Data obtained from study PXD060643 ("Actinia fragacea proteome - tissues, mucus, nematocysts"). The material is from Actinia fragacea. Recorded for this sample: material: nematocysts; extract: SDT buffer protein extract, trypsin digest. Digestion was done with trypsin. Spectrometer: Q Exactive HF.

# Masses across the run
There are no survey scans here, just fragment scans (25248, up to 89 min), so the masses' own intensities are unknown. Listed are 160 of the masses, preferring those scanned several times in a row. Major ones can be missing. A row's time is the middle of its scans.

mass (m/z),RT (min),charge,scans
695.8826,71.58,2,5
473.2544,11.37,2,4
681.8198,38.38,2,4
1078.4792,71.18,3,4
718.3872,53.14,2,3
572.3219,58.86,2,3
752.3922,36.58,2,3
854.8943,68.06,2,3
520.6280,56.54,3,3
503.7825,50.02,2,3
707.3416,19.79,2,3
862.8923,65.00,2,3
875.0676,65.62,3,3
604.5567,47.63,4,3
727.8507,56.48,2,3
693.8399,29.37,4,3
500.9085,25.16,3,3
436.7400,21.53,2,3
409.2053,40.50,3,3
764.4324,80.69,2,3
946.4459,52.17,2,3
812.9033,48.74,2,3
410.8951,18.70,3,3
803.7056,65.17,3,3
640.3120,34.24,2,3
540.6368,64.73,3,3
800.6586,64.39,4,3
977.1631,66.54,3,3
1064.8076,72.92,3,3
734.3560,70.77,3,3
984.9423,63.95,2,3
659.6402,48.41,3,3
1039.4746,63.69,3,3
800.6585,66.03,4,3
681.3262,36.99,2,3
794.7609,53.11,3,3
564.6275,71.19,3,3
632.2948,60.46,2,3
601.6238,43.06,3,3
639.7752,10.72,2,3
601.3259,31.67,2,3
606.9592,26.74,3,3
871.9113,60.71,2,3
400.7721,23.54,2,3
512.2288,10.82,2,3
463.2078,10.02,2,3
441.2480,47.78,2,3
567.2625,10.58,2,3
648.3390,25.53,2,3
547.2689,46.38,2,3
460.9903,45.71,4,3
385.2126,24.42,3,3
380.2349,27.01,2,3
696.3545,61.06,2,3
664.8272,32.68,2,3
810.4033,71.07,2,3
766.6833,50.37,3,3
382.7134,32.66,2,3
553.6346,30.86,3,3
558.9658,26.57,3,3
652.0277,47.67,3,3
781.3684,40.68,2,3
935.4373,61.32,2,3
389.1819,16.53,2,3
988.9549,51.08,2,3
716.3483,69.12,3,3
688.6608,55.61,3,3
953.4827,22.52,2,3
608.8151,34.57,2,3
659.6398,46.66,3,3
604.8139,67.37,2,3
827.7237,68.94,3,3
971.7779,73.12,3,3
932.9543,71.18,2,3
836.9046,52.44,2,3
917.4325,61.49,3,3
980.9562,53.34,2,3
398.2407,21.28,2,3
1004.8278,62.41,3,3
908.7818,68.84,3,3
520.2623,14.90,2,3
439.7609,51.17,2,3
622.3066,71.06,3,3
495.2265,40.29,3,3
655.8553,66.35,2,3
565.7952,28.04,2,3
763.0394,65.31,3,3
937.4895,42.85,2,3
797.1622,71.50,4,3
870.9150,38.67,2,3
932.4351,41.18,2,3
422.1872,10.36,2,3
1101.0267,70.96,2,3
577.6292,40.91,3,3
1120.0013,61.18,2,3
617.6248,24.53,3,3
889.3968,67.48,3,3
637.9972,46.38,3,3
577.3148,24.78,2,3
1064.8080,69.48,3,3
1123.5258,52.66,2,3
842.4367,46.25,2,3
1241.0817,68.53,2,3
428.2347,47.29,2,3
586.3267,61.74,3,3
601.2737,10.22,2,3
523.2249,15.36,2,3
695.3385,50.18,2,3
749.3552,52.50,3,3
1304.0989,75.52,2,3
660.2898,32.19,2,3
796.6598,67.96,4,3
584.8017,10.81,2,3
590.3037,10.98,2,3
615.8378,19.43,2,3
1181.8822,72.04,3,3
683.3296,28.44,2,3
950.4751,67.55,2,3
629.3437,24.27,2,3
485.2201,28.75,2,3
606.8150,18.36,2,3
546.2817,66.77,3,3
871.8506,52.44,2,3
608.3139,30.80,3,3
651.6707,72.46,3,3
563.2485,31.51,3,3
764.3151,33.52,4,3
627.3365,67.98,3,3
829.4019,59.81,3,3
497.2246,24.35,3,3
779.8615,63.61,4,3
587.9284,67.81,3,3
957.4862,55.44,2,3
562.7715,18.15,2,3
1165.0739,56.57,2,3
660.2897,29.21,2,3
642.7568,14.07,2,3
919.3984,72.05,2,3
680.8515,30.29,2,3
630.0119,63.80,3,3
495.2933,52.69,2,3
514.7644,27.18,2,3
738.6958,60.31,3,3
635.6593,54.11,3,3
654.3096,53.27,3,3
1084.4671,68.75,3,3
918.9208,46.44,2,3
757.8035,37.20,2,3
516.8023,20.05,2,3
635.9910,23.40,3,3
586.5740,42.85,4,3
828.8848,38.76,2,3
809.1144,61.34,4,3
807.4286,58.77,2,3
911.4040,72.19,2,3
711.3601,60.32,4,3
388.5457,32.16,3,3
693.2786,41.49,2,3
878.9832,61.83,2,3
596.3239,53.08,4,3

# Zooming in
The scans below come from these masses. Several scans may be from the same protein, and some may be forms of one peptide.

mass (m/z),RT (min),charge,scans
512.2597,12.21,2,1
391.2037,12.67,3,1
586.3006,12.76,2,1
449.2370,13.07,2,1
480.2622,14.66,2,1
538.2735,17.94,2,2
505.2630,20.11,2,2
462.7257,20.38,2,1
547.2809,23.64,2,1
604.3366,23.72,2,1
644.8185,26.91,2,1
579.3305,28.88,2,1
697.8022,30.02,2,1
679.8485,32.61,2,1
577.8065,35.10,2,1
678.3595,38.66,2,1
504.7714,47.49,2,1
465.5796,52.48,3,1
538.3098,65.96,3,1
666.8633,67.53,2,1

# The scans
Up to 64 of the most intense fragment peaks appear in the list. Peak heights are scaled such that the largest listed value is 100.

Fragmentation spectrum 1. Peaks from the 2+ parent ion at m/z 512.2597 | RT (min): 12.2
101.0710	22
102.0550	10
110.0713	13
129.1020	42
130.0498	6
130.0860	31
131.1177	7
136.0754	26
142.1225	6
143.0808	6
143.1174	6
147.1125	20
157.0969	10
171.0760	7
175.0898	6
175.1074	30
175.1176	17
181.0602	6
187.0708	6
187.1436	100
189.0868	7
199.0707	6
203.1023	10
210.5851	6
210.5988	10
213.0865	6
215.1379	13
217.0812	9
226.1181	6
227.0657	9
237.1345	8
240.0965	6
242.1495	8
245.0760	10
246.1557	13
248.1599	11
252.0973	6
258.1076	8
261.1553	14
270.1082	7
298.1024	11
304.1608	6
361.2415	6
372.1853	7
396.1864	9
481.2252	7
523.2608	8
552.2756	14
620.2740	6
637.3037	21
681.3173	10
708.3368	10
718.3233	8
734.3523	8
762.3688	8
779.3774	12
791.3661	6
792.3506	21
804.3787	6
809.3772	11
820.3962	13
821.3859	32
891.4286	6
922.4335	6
Rank 1: TIQEYQNK 99%
Assignments: 101.0710 immonium Q; 102.0550 immonium E; 129.1020 y1-H2O; 130.0860 y1-NH3; 136.0754 immonium Y; 147.1125 y1; 187.1436 a2; 215.1379 b2; 261.1553 y2; 372.1853 y3-NH3; 396.1864 y6-H2O 2+; 552.2756 y4; 681.3173 y5; 791.3661 y6-H2O; 792.3506 y6-NH3; 809.3772 y6
Likely also present: TTSDEELTK (2+, m/z 512.25): 203.1023 b2; 248.1599 y2; 361.2415 y3; 734.3523 y6; 821.3859 y7; 922.4335 y8

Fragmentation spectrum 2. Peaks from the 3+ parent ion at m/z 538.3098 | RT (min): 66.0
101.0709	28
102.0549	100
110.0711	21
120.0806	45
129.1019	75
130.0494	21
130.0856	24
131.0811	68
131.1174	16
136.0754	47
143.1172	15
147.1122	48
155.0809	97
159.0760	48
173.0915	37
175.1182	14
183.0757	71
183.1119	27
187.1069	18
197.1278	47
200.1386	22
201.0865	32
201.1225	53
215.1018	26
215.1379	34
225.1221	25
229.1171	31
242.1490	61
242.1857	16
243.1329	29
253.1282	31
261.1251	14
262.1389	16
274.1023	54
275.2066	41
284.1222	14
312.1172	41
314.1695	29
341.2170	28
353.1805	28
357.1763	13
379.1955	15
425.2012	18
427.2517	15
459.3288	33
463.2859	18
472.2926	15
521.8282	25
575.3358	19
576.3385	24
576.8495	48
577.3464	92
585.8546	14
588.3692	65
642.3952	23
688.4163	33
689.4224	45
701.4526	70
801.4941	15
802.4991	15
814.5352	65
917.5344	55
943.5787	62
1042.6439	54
Rank 1: EAELQVELLEALKK 99%
Assignments: 101.0709 immonium Q; 102.0549 a1; 129.1019 y1-H2O; 130.0856 y1-NH3; 147.1122 y1; 173.0915 a2; 183.0757 b2-H2O; 201.0865 b2; 201.1225 int(VE-CO); 215.1379 int(EL-CO); 225.1221 int(EL-H2O); 229.1171 int(VE); 242.1490 int(LQ); 242.1857 int(LK); 243.1329 int(EL); 275.2066 y2; 312.1172 b3-H2O; 314.1695 int(AEL); 341.2170 int(LQV); 357.1763 int(QVE); 425.2012 b4-H2O; 427.2517 int(LLEA); 459.3288 y4; 463.2859 y8-H2O 2+; 472.2926 y8 2+; 521.8282 y9 2+; 576.8495 y10-H2O 2+; 577.3464 y10-NH3 2+; 585.8546 y10 2+; 588.3692 y5; 642.3952 y11 2+; 701.4526 y6; 814.5352 y7; 943.5787 y8; 1042.6439 y9

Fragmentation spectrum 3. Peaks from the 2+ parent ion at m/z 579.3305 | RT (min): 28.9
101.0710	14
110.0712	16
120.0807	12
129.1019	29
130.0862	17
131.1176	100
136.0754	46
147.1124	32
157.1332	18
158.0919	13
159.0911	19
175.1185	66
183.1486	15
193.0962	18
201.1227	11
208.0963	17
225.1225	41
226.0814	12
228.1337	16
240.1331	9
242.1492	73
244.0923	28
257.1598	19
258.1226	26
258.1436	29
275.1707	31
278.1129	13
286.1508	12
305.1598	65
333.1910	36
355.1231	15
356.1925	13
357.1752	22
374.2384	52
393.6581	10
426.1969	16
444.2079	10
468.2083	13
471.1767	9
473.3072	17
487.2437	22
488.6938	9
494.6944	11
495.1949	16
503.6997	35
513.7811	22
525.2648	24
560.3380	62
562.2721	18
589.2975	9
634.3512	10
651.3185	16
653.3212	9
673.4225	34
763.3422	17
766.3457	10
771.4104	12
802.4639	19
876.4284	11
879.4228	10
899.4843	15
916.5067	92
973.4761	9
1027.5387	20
Rank 1: LQNEISVVQK 99%
Assignments: 101.0710 immonium Q; 129.1019 y1-H2O; 130.0862 y1-NH3; 147.1124 y1; 225.1225 b2-NH3; 242.1492 b2; 257.1598 y2-H2O; 258.1436 y2-NH3; 275.1707 y2; 356.1925 b3; 357.1752 int(NEI); 374.2384 y3; 444.2079 int(NEIS); 468.2083 b4-NH3; 473.3072 y4; 513.7811 y9-H2O 2+; 560.3380 y5; 673.4225 y6; 802.4639 y7; 899.4843 y8-NH3; 916.5067 y8; 1027.5387 y9-NH3

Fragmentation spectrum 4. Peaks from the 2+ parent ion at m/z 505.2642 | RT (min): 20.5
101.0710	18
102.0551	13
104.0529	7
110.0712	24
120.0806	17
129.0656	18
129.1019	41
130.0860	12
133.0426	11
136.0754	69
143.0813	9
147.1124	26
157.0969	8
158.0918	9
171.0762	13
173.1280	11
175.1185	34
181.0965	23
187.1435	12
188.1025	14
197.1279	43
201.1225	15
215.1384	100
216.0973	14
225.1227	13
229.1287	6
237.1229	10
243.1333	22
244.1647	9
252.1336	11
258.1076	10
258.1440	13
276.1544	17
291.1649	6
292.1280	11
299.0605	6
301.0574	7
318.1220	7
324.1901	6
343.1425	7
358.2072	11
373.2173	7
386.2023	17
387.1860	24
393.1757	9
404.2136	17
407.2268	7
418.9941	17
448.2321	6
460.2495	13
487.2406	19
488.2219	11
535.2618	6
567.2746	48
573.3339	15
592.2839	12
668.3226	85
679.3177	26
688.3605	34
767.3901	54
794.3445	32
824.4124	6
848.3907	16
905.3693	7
Rank 1: EIVTYQEK 99%
Assignments: 101.0710 immonium Q; 102.0551 a1; 129.1019 y1-H2O; 130.0860 y1-NH3; 136.0754 immonium Y; 147.1124 y1; 173.1280 int(VT-CO); 201.1225 int(VT); 215.1384 a2; 225.1227 b2-H2O; 243.1333 b2; 258.1076 int(QE); 258.1440 y2-H2O; 276.1544 y2; 292.1280 int(YQ); 324.1901 b3-H2O; 386.2023 y3-H2O; 387.1860 y3-NH3; 393.1757 int(TYQ); 404.2136 y3; 567.2746 y4; 668.3226 y5; 767.3901 y6
Likely also present: YC[+57.0215]DLSPTR (2+, m/z 506.23): 175.1185 y1; 373.2173 y3; 460.2495 y4; 573.3339 y5; 688.3605 y6; 848.3907 y7

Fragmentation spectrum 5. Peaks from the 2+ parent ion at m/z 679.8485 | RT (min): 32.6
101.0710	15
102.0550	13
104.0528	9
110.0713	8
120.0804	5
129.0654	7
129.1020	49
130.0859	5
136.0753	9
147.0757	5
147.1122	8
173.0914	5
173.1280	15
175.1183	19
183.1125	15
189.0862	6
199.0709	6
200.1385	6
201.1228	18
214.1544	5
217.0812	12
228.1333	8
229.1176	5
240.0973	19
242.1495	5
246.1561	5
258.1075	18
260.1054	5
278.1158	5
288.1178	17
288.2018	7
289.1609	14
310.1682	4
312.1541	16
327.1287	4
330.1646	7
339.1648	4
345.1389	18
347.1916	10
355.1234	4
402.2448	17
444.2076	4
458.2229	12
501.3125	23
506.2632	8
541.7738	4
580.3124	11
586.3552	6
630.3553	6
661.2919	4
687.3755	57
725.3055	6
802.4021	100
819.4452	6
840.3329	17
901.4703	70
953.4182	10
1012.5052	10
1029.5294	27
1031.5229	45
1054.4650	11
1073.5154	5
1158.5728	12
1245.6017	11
Rank 1: LSEQVDGEVINR 99%
Assignments: 101.0710 immonium Q; 102.0550 immonium E; 173.1280 a2; 175.1183 y1; 183.1125 b2-H2O; 189.0862 int(SE-CO); 199.0709 int(SE-H2O); 200.1385 int(QV-CO); 201.1228 b2; 217.0812 int(SE); 228.1333 int(QV); 229.1176 int(EV); 240.0973 int(EQ-H2O); 258.1075 int(EQ); 289.1609 y2; 312.1541 b3-H2O; 327.1287 int(SEQ-H2O); 330.1646 b3; 345.1389 int(SEQ); 402.2448 y3; 444.2076 int(SEQV); 458.2229 b4; 501.3125 y4; 506.2632 y9-H2O 2+; 630.3553 y5; 687.3755 y6; 802.4021 y7; 901.4703 y8; 1012.5052 y9-NH3; 1029.5294 y9; 1158.5728 y10; 1245.6017 y11

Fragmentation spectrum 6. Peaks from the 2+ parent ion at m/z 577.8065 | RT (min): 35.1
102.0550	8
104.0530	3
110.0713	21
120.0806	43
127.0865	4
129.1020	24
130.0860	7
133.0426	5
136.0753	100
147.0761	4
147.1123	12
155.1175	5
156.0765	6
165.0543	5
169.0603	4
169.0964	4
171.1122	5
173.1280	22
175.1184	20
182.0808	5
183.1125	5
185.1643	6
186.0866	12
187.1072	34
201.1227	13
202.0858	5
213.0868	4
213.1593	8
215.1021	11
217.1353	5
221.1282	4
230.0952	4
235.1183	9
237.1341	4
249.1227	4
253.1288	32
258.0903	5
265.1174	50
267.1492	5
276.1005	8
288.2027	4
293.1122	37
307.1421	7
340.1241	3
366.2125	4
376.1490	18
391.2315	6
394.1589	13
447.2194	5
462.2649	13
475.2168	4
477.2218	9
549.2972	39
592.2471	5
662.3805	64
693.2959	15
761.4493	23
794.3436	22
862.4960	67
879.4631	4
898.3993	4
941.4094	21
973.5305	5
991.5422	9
Rank 1: YETVLSTSVR 99%
Assignments: 102.0550 immonium E; 136.0753 immonium Y; 169.0964 int(SV-H2O); 173.1280 int(TV-CO); 175.1184 y1; 183.1125 int(TV-H2O); 185.1643 int(VL-CO); 187.1072 int(SV); 201.1227 int(TV); 213.1593 int(VL); 265.1174 a2; 293.1122 b2; 376.1490 b3-H2O; 394.1589 b3; 462.2649 y4; 475.2168 b4-H2O; 549.2972 y5; 662.3805 y6; 761.4493 y7; 862.4960 y8; 973.5305 y9-H2O; 991.5422 y9

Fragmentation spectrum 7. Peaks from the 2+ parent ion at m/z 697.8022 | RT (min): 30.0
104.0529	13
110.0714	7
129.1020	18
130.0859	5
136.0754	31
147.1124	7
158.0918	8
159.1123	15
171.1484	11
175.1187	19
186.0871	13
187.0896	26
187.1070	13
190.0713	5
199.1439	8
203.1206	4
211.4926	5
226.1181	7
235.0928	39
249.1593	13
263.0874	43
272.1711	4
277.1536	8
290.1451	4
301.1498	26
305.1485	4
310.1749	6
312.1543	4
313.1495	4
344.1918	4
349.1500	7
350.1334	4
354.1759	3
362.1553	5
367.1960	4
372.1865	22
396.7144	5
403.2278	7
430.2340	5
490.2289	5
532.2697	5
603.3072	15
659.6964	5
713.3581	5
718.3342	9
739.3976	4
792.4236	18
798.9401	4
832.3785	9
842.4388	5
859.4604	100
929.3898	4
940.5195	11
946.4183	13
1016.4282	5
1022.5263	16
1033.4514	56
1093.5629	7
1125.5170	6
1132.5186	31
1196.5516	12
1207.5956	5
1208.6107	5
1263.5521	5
Rank 1: MMVSNNDAELDR 99%
Assignments: 104.0529 immonium M; 158.0918 y1-NH3; 175.1187 y1; 235.0928 a2; 263.0874 b2; 290.1451 y2; 301.1498 int(VSN); 362.1553 b3; 403.2278 y3; 532.2697 y4; 603.3072 y5; 718.3342 y6; 832.3785 y7; 929.3898 y8-NH3; 946.4183 y8; 1016.4282 y9-NH3; 1033.4514 y9; 1132.5186 y10; 1263.5521 y11

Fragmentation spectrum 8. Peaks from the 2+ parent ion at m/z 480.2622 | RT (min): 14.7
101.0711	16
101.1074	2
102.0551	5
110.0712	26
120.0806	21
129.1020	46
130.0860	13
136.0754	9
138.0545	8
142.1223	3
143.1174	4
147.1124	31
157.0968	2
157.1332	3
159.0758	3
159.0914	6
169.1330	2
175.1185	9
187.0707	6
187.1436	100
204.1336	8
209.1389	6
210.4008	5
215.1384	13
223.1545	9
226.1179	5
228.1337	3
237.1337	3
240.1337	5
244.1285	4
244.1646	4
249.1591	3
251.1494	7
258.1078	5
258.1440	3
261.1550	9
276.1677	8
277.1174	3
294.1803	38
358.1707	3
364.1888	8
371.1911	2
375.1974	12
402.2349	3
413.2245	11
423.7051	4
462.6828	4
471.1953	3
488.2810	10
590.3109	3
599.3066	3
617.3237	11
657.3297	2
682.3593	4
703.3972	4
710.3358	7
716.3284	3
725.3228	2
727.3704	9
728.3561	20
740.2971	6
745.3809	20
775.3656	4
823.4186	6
Rank 1: TIQELNNK 99%
Assignments: 101.0711 immonium Q; 101.1074 immonium K; 102.0551 immonium E; 129.1020 y1-H2O; 130.0860 y1-NH3; 147.1124 y1; 187.1436 a2; 215.1384 b2; 228.1337 int(LN); 244.1285 y2-NH3; 258.1078 int(QE); 261.1550 y2; 358.1707 y3-NH3; 364.1888 y6-H2O 2+; 371.1911 int(IQE); 375.1974 y3; 488.2810 y4; 617.3237 y5; 727.3704 y6-H2O; 728.3561 y6-NH3; 745.3809 y6

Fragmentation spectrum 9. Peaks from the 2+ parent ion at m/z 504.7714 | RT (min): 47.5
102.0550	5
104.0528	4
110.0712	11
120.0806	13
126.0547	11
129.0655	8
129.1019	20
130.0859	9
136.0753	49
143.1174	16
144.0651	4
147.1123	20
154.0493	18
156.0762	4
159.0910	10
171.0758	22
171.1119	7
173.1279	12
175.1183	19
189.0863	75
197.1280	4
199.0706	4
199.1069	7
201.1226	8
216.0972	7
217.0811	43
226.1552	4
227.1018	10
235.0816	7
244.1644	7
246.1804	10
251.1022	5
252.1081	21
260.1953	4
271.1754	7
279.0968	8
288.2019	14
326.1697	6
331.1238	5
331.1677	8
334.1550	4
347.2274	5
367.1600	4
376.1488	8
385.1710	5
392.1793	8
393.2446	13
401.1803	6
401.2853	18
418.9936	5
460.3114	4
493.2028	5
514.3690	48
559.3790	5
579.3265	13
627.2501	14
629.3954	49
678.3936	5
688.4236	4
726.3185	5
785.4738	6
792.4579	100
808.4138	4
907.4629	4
Rank 1: SEYDLIIR 99%
Assignments: 102.0550 immonium E; 136.0753 immonium Y; 175.1183 y1; 189.0863 a2; 199.0706 b2-H2O; 217.0811 b2; 251.1022 int(YD-CO); 271.1754 y2-NH3; 279.0968 int(YD); 288.2019 y2; 392.1793 int(YDL); 401.2853 y3; 514.3690 y4; 629.3954 y5; 792.4579 y6

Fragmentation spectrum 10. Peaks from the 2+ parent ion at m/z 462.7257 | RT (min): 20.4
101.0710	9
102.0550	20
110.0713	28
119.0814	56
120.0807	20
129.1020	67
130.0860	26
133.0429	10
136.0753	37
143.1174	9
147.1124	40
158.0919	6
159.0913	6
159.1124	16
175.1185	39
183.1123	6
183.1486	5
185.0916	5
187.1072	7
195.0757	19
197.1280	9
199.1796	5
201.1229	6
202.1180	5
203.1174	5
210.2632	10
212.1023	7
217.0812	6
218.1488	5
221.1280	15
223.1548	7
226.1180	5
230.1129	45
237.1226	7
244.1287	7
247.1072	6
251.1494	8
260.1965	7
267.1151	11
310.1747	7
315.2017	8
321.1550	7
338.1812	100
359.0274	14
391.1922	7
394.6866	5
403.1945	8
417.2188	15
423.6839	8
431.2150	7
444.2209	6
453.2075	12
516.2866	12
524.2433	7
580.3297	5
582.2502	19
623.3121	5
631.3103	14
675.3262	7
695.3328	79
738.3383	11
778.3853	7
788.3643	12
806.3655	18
Rank 1: TQLEDYR 99%
Assignments: 101.0710 immonium Q; 102.0550 immonium E; 136.0753 immonium Y; 158.0919 y1-NH3; 175.1185 y1; 202.1180 a2; 212.1023 b2-H2O; 230.1129 b2; 315.2017 a3; 321.1550 y2-NH3; 338.1812 y2; 403.1945 y6-H2O 2+; 453.2075 y3; 582.2502 y4; 695.3328 y5; 806.3655 y6-NH3

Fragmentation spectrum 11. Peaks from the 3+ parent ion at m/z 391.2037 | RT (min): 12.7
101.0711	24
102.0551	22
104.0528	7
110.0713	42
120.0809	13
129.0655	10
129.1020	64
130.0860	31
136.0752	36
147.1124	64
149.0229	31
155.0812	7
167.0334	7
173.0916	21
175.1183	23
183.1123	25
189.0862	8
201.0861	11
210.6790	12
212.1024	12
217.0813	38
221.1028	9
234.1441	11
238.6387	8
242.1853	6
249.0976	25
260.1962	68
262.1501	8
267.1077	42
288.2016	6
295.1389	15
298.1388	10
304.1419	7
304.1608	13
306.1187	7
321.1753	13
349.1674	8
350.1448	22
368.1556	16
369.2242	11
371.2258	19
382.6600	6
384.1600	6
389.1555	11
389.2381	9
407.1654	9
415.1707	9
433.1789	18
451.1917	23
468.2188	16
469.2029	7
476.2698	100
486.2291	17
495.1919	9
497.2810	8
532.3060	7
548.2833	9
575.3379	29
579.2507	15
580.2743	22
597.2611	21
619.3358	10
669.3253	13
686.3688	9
Rank 1: EHTTQVSELK 99%
Assignments: 101.0711 immonium Q; 102.0551 a1; 110.0713 immonium H; 129.1020 y1-H2O; 130.0860 y1-NH3; 147.1124 y1; 189.0862 int(SE-CO); 217.0813 int(SE); 238.6387 y4 2+; 242.1853 y2-H2O; 249.0976 b2-H2O; 260.1962 y2; 267.1077 b2; 350.1448 b3-H2O; 368.1556 b3; 371.2258 y3-H2O; 389.2381 y3; 451.1917 b4-H2O; 468.2188 int(HTTQ); 469.2029 b4; 476.2698 y4; 575.3379 y5; 579.2507 b5-H2O; 597.2611 b5; 686.3688 y6-NH3

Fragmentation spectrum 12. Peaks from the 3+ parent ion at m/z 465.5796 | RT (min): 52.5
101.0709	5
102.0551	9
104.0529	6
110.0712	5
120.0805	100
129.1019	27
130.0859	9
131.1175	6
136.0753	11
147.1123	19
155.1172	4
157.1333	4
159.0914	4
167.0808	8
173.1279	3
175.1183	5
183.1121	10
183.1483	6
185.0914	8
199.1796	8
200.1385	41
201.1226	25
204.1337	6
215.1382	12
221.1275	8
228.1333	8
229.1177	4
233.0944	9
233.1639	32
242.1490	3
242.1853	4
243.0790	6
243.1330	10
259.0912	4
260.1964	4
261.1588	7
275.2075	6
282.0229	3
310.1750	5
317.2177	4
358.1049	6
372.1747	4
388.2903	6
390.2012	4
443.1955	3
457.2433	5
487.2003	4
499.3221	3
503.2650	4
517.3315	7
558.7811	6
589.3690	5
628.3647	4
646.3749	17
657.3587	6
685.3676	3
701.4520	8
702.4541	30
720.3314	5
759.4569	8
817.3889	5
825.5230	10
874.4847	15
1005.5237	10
Rank 1: FLEMDIEELKK 99%
Assignments: 102.0551 immonium E; 104.0529 immonium M; 120.0805 immonium F; 129.1019 y1-H2O; 130.0859 y1-NH3; 147.1123 y1; 201.1226 int(DI-CO); 215.1382 int(LE-CO); 229.1177 int(DI); 233.1639 a2; 242.1853 int(LK); 243.1330 int(LE); 259.0912 int(EE); 261.1588 b2; 275.2075 y2; 372.1747 int(IEE); 388.2903 y3; 390.2012 b3; 487.2003 int(DIEE); 499.3221 y4-H2O; 503.2650 y8 2+; 517.3315 y4; 558.7811 y9-H2O 2+; 628.3647 y5-H2O; 646.3749 y5; 759.4569 y6; 874.4847 y7; 1005.5237 y8

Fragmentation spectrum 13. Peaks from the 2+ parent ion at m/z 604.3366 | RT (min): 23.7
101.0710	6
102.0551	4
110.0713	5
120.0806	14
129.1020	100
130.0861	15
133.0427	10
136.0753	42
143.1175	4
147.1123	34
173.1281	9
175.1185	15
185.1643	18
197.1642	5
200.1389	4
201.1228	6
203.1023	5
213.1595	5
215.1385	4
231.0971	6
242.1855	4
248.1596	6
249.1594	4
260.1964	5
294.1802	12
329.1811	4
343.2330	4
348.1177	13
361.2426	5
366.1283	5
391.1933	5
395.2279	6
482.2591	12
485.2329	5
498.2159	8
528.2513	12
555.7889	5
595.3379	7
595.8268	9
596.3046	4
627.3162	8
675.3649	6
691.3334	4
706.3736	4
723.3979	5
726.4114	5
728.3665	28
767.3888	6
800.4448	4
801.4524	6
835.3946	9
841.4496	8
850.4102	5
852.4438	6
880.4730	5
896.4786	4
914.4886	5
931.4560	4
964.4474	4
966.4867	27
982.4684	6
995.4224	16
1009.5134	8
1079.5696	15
Rank 1: KLNEQISTFK 99%
Assignments: 101.0710 immonium Q; 102.0551 immonium E; 120.0806 immonium F; 129.1020 y1-H2O; 130.0861 y1-NH3; 147.1123 y1; 242.1855 b2; 294.1802 y2; 329.1811 int(QIS); 395.2279 y3; 482.2591 y4; 485.2329 int(LNEQ); 595.3379 y5; 595.8268 precursor-NH3 2+; 596.3046 b5-NH3; 706.3736 y6-NH3; 723.3979 y6; 726.4114 b6; 852.4438 y7; 896.4786 b8-H2O; 914.4886 b8; 966.4867 y8; 1079.5696 y9
Likely also present: DSYITVHTDR (2+, m/z 603.79): 175.1185 y1; 366.1283 b3; 391.1933 y3; 528.2513 y4; 627.3162 y5; 728.3665 y6; 841.4496 y7

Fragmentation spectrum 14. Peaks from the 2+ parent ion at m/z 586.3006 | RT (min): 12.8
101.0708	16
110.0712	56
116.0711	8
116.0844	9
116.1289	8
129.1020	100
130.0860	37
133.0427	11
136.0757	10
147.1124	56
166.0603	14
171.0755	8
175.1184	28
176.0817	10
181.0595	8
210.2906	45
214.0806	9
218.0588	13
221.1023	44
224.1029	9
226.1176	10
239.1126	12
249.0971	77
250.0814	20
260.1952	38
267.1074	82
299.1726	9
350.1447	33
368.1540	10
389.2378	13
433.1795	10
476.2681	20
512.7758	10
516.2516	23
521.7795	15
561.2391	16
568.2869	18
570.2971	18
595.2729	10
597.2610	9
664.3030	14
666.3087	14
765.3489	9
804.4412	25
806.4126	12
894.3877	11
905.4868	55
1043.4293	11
The same neutral mass as scan 11, at another charge and at about the same time. Recurring here: scan 11's b2, b3, b5, y1, y2, y3 and y4.
Rank 1: EHTTQVSELK 99%
Assignments: 101.0708 immonium Q; 110.0712 immonium H; 129.1020 y1-H2O; 130.0860 y1-NH3; 147.1124 y1; 239.1126 a2; 249.0971 b2-H2O; 260.1952 y2; 267.1074 b2; 350.1447 b3-H2O; 368.1540 b3; 389.2378 y3; 476.2681 y4; 512.7758 y9-H2O 2+; 521.7795 y9 2+; 597.2610 b5; 765.3489 b7-H2O; 804.4412 y7; 894.3877 b8-H2O; 905.4868 y8

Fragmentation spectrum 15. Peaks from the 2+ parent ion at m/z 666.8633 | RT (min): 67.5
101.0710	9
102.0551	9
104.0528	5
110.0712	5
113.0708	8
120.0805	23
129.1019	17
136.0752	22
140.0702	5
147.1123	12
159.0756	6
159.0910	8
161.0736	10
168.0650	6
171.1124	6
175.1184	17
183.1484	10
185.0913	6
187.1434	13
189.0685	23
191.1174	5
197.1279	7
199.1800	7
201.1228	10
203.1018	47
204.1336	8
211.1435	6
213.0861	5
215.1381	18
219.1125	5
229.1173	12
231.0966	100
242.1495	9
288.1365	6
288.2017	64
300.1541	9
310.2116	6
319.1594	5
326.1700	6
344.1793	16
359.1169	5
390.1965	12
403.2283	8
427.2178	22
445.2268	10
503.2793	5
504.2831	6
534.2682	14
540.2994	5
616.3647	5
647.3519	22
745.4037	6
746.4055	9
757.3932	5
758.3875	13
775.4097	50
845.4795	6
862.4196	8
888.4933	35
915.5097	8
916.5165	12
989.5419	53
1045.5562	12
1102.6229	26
Rank 1: TELTIQIMDLR 99%
Assignments: 101.0710 immonium Q; 102.0551 immonium E; 104.0528 immonium M; 175.1184 y1; 187.1434 int(LT-CO); 197.1279 int(LT-H2O); 201.1228 int(DL-CO); 203.1018 a2; 213.0861 b2-H2O; 215.1381 int(LT); 229.1173 int(DL); 231.0966 b2; 242.1495 int(IQ); 288.2017 y2; 326.1700 b3-H2O; 344.1793 b3; 403.2283 y3; 427.2178 b4-H2O; 445.2268 b4; 534.2682 y4; 540.2994 b5-H2O; 647.3519 y5; 757.3932 y6-H2O; 758.3875 y6-NH3; 775.4097 y6; 888.4933 y7; 989.5419 y8; 1102.6229 y9
Likely also present: GMVEAVELIADGK (2+, m/z 666.35): 147.1123 y1; 189.0685 b2; 204.1336 y2; 288.1365 b3; 319.1594 y3; 390.1965 y4; 503.2793 y5; 616.3647 y6; 745.4037 y7; 915.5097 y9

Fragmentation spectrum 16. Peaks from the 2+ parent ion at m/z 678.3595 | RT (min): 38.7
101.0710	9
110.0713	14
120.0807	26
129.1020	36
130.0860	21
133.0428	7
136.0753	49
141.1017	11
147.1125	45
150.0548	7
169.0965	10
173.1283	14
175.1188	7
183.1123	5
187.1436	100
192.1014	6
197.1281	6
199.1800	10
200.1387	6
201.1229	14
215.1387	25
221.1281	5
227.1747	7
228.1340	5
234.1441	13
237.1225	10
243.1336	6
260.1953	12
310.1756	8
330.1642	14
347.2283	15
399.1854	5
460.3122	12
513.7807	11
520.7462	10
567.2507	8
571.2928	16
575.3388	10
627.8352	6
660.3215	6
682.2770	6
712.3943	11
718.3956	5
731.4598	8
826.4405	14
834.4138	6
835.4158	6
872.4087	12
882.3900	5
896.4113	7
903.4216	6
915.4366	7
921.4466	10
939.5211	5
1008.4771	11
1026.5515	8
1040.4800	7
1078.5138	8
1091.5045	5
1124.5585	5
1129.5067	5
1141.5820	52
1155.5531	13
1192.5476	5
Rank 1: TIDSLNHDLSLK 99%
Assignments: 110.0713 immonium H; 129.1020 y1-H2O; 130.0860 y1-NH3; 147.1125 y1; 173.1283 int(SL-CO); 183.1123 int(SL-H2O); 187.1436 a2; 197.1281 b2-H2O; 200.1387 int(LN-CO); 201.1229 int(SL); 215.1387 b2; 228.1340 int(LN); 260.1953 y2; 330.1642 b3; 347.2283 y3; 399.1854 b4-H2O; 460.3122 y4; 513.7807 y9 2+; 571.2928 y10 2+; 575.3388 y5; 627.8352 y11 2+; 712.3943 y6; 826.4405 y7; 896.4113 b8; 939.5211 y8; 1026.5515 y9; 1078.5138 b10-H2O; 1124.5585 y10-NH3; 1141.5820 y10

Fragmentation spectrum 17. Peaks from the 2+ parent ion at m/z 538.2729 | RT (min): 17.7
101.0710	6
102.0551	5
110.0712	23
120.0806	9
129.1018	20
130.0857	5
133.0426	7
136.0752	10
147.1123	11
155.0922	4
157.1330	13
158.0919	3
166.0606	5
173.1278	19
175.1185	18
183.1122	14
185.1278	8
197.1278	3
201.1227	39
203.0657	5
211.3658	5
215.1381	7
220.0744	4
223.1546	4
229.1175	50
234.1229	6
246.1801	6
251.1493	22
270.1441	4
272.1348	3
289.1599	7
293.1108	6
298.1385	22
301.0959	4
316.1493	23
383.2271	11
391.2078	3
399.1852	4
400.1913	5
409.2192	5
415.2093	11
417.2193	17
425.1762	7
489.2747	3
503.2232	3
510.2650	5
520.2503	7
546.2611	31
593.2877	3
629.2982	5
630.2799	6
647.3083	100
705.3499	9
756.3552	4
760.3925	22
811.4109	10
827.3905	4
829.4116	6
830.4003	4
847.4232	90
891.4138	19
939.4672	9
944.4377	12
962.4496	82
Rank 1: IDSLTEQNR 99%
Assignments: 101.0710 immonium Q; 102.0551 immonium E; 158.0919 y1-NH3; 175.1185 y1; 197.1278 int(LT-H2O); 201.1227 a2; 203.0657 int(DS); 215.1381 int(LT); 229.1175 b2; 272.1348 y2-NH3; 289.1599 y2; 298.1385 b3-H2O; 316.1493 b3; 400.1913 y3-NH3; 415.2093 y7-H2O 2+; 417.2193 y3; 546.2611 y4; 629.2982 y5-H2O; 630.2799 y5-NH3; 647.3083 y5; 760.3925 y6; 829.4116 y7-H2O; 830.4003 y7-NH3; 847.4232 y7; 944.4377 y8-H2O; 962.4496 y8

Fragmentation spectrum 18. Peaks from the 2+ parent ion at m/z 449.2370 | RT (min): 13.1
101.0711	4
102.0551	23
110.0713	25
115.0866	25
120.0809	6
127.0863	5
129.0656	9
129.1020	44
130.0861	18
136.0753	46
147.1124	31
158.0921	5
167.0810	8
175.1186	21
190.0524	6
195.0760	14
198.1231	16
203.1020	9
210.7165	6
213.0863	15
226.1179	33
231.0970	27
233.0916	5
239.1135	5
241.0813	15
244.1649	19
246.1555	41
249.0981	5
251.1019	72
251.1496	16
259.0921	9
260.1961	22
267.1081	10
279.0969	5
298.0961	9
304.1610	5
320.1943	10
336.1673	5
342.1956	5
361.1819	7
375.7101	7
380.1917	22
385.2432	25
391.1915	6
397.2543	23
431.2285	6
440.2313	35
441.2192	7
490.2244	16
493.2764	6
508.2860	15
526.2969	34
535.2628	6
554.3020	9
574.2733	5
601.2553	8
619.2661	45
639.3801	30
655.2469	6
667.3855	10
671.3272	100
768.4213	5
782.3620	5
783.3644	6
Rank 1: EEIEHLK 99%
Assignments: 102.0551 a1; 110.0713 immonium H; 129.1020 y1-H2O; 130.0861 y1-NH3; 147.1124 y1; 231.0970 a2; 241.0813 b2-H2O; 259.0921 b2; 260.1961 y2; 320.1943 y5 2+; 375.7101 y6-H2O 2+; 380.1917 int(IEH); 397.2543 y3; 440.2313 precursor-H2O 2+; 493.2764 int(IEHL); 508.2860 y4-H2O; 526.2969 y4; 639.3801 y5; 768.4213 y6

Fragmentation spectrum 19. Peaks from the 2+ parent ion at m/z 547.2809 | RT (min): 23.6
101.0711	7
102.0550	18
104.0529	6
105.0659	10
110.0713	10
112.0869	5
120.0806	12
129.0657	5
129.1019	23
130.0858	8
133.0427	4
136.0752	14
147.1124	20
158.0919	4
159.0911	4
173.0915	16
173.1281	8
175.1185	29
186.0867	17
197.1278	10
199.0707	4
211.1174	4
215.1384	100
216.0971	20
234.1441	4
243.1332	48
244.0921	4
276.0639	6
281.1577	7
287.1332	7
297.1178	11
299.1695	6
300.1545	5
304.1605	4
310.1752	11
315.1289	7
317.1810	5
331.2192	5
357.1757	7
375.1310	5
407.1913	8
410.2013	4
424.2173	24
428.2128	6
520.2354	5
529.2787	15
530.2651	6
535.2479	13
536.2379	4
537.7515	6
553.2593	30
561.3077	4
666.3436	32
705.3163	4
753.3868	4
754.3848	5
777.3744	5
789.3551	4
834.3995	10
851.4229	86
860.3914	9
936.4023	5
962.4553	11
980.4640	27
Rank 1: LEGQIENYK 99%
Assignments: 101.0711 immonium Q; 102.0550 immonium E; 129.1019 y1-H2O; 130.0858 y1-NH3; 136.0752 immonium Y; 147.1124 y1; 158.0919 int(GQ-CO); 186.0867 int(GQ); 215.1384 a2; 216.0971 int(EN-CO); 243.1332 b2; 244.0921 int(EN); 297.1178 int(EGQ-H2O); 299.1695 int(GQI); 300.1545 b3; 310.1752 y2; 315.1289 int(EGQ); 357.1757 int(IEN); 407.1913 y3-NH3; 410.2013 b4-H2O; 424.2173 y3; 428.2128 b4; 520.2354 int(IENY); 535.2479 y4-H2O; 536.2379 y4-NH3; 553.2593 y4; 666.3436 y5; 777.3744 y6-NH3; 834.3995 y7-NH3; 851.4229 y7; 962.4553 y8-H2O; 980.4640 y8

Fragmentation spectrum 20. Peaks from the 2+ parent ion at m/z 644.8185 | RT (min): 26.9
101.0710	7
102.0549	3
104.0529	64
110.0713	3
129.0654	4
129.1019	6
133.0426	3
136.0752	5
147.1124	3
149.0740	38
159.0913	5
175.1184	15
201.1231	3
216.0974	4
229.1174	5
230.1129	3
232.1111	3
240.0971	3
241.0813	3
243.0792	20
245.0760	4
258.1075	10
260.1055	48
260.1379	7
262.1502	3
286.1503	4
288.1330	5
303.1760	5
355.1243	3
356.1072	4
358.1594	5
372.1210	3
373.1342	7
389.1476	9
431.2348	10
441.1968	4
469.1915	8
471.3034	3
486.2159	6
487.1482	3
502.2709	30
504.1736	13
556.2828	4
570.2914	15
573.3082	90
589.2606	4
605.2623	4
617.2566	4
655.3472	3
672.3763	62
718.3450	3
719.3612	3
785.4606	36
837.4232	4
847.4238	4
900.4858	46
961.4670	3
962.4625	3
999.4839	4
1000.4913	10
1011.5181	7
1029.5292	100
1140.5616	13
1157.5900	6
Rank 1: MQEDLVAAQQR 99%
Assignments: 101.0710 immonium Q; 102.0549 immonium E; 104.0529 immonium M; 175.1184 y1; 201.1231 int(DL-CO); 229.1174 int(DL); 230.1129 int(QE-CO); 232.1111 a2; 240.0971 int(QE-H2O); 243.0792 b2-NH3; 245.0760 int(ED); 258.1075 int(QE); 260.1055 b2; 286.1503 y2-NH3; 303.1760 y2; 355.1243 int(QED-H2O); 358.1594 int(EDL); 372.1210 b3-NH3; 373.1342 int(QED); 389.1476 b3; 431.2348 y3; 486.2159 int(QEDL); 487.1482 b4-NH3; 502.2709 y4; 504.1736 b4; 556.2828 y5-NH3; 570.2914 y10-H2O 2+; 573.3082 y5; 589.2606 a5; 617.2566 b5; 655.3472 y6-NH3; 672.3763 y6; 785.4606 y7; 900.4858 y8; 1011.5181 y9-H2O; 1029.5292 y9; 1140.5616 y10-NH3; 1157.5900 y10

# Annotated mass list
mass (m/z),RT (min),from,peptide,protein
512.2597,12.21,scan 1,TIQEYQNK,Major antigen-like (A0A6P8ILJ0)
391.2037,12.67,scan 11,EHTTQVSELK,Major antigen-like (A0A6P8ILJ0)
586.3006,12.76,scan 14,EHTTQVSELK,Major antigen-like (A0A6P8ILJ0)
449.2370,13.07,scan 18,EEIEHLK,Major antigen-like (A0A6P8ILJ0)
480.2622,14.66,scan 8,TIQELNNK,Major antigen-like (A0A6P8ILJ0)
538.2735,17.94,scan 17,IDSLTEQNR,Major antigen-like (A0A6P8ILJ0)
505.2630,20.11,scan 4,EIVTYQEK,Major antigen-like (A0A6P8ILJ0)
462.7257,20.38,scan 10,TQLEDYR,Major antigen-like (A0A6P8ILJ0)
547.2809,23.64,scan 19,LEGQIENYK,Major antigen-like (A0A6P8ILJ0)
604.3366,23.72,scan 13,KLNEQISTFK,Major antigen-like (A0A6P8ILJ0)
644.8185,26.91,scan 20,MQEDLVAAQQR,Major antigen-like (A0A6P8ILJ0)
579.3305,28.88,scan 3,LQNEISVVQK,Major antigen-like (A0A6P8ILJ0)
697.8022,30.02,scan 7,MMVSNNDAELDR,Major antigen-like (A0A6P8ILJ0)
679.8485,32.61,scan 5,LSEQVDGEVINR,Major antigen-like (A0A6P8ILJ0)
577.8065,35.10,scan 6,YETVLSTSVR,Major antigen-like (A0A6P8ILJ0)
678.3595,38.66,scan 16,TIDSLNHDLSLK,Major antigen-like (A0A6P8ILJ0)
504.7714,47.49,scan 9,SEYDLIIR,Major antigen-like (A0A6P8ILJ0)
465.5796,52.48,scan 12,FLEMDIEELKK,Major antigen-like (A0A6P8ILJ0)
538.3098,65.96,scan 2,EAELQVELLEALKK,Major antigen-like (A0A6P8ILJ0)
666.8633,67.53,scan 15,TELTIQIMDLR,Major antigen-like (A0A6P8ILJ0)

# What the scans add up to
- Scans 1, 2, 3, 4, 5, 6, 7, 8, 9, 10, 11, 12, 13, 14, 15, 16, 17, 18, 19 and 20: 19 peptides of Major antigen-like (LOC116302482, A0A6P8ILJ0, Actinia tenebrosa). These scans cover residues 98-116, 436-447, 467-474, 856-866, 1014-1021, 1204-1213, 2025-2034, 2101-2112, 2175-2185, 2234-2241, 2553-2566, 2601-2608, 2684-2690, 2815-2824, 2955-2961, 2993-3003, 3187-3198 and 3346-3354 of its 3603 residues.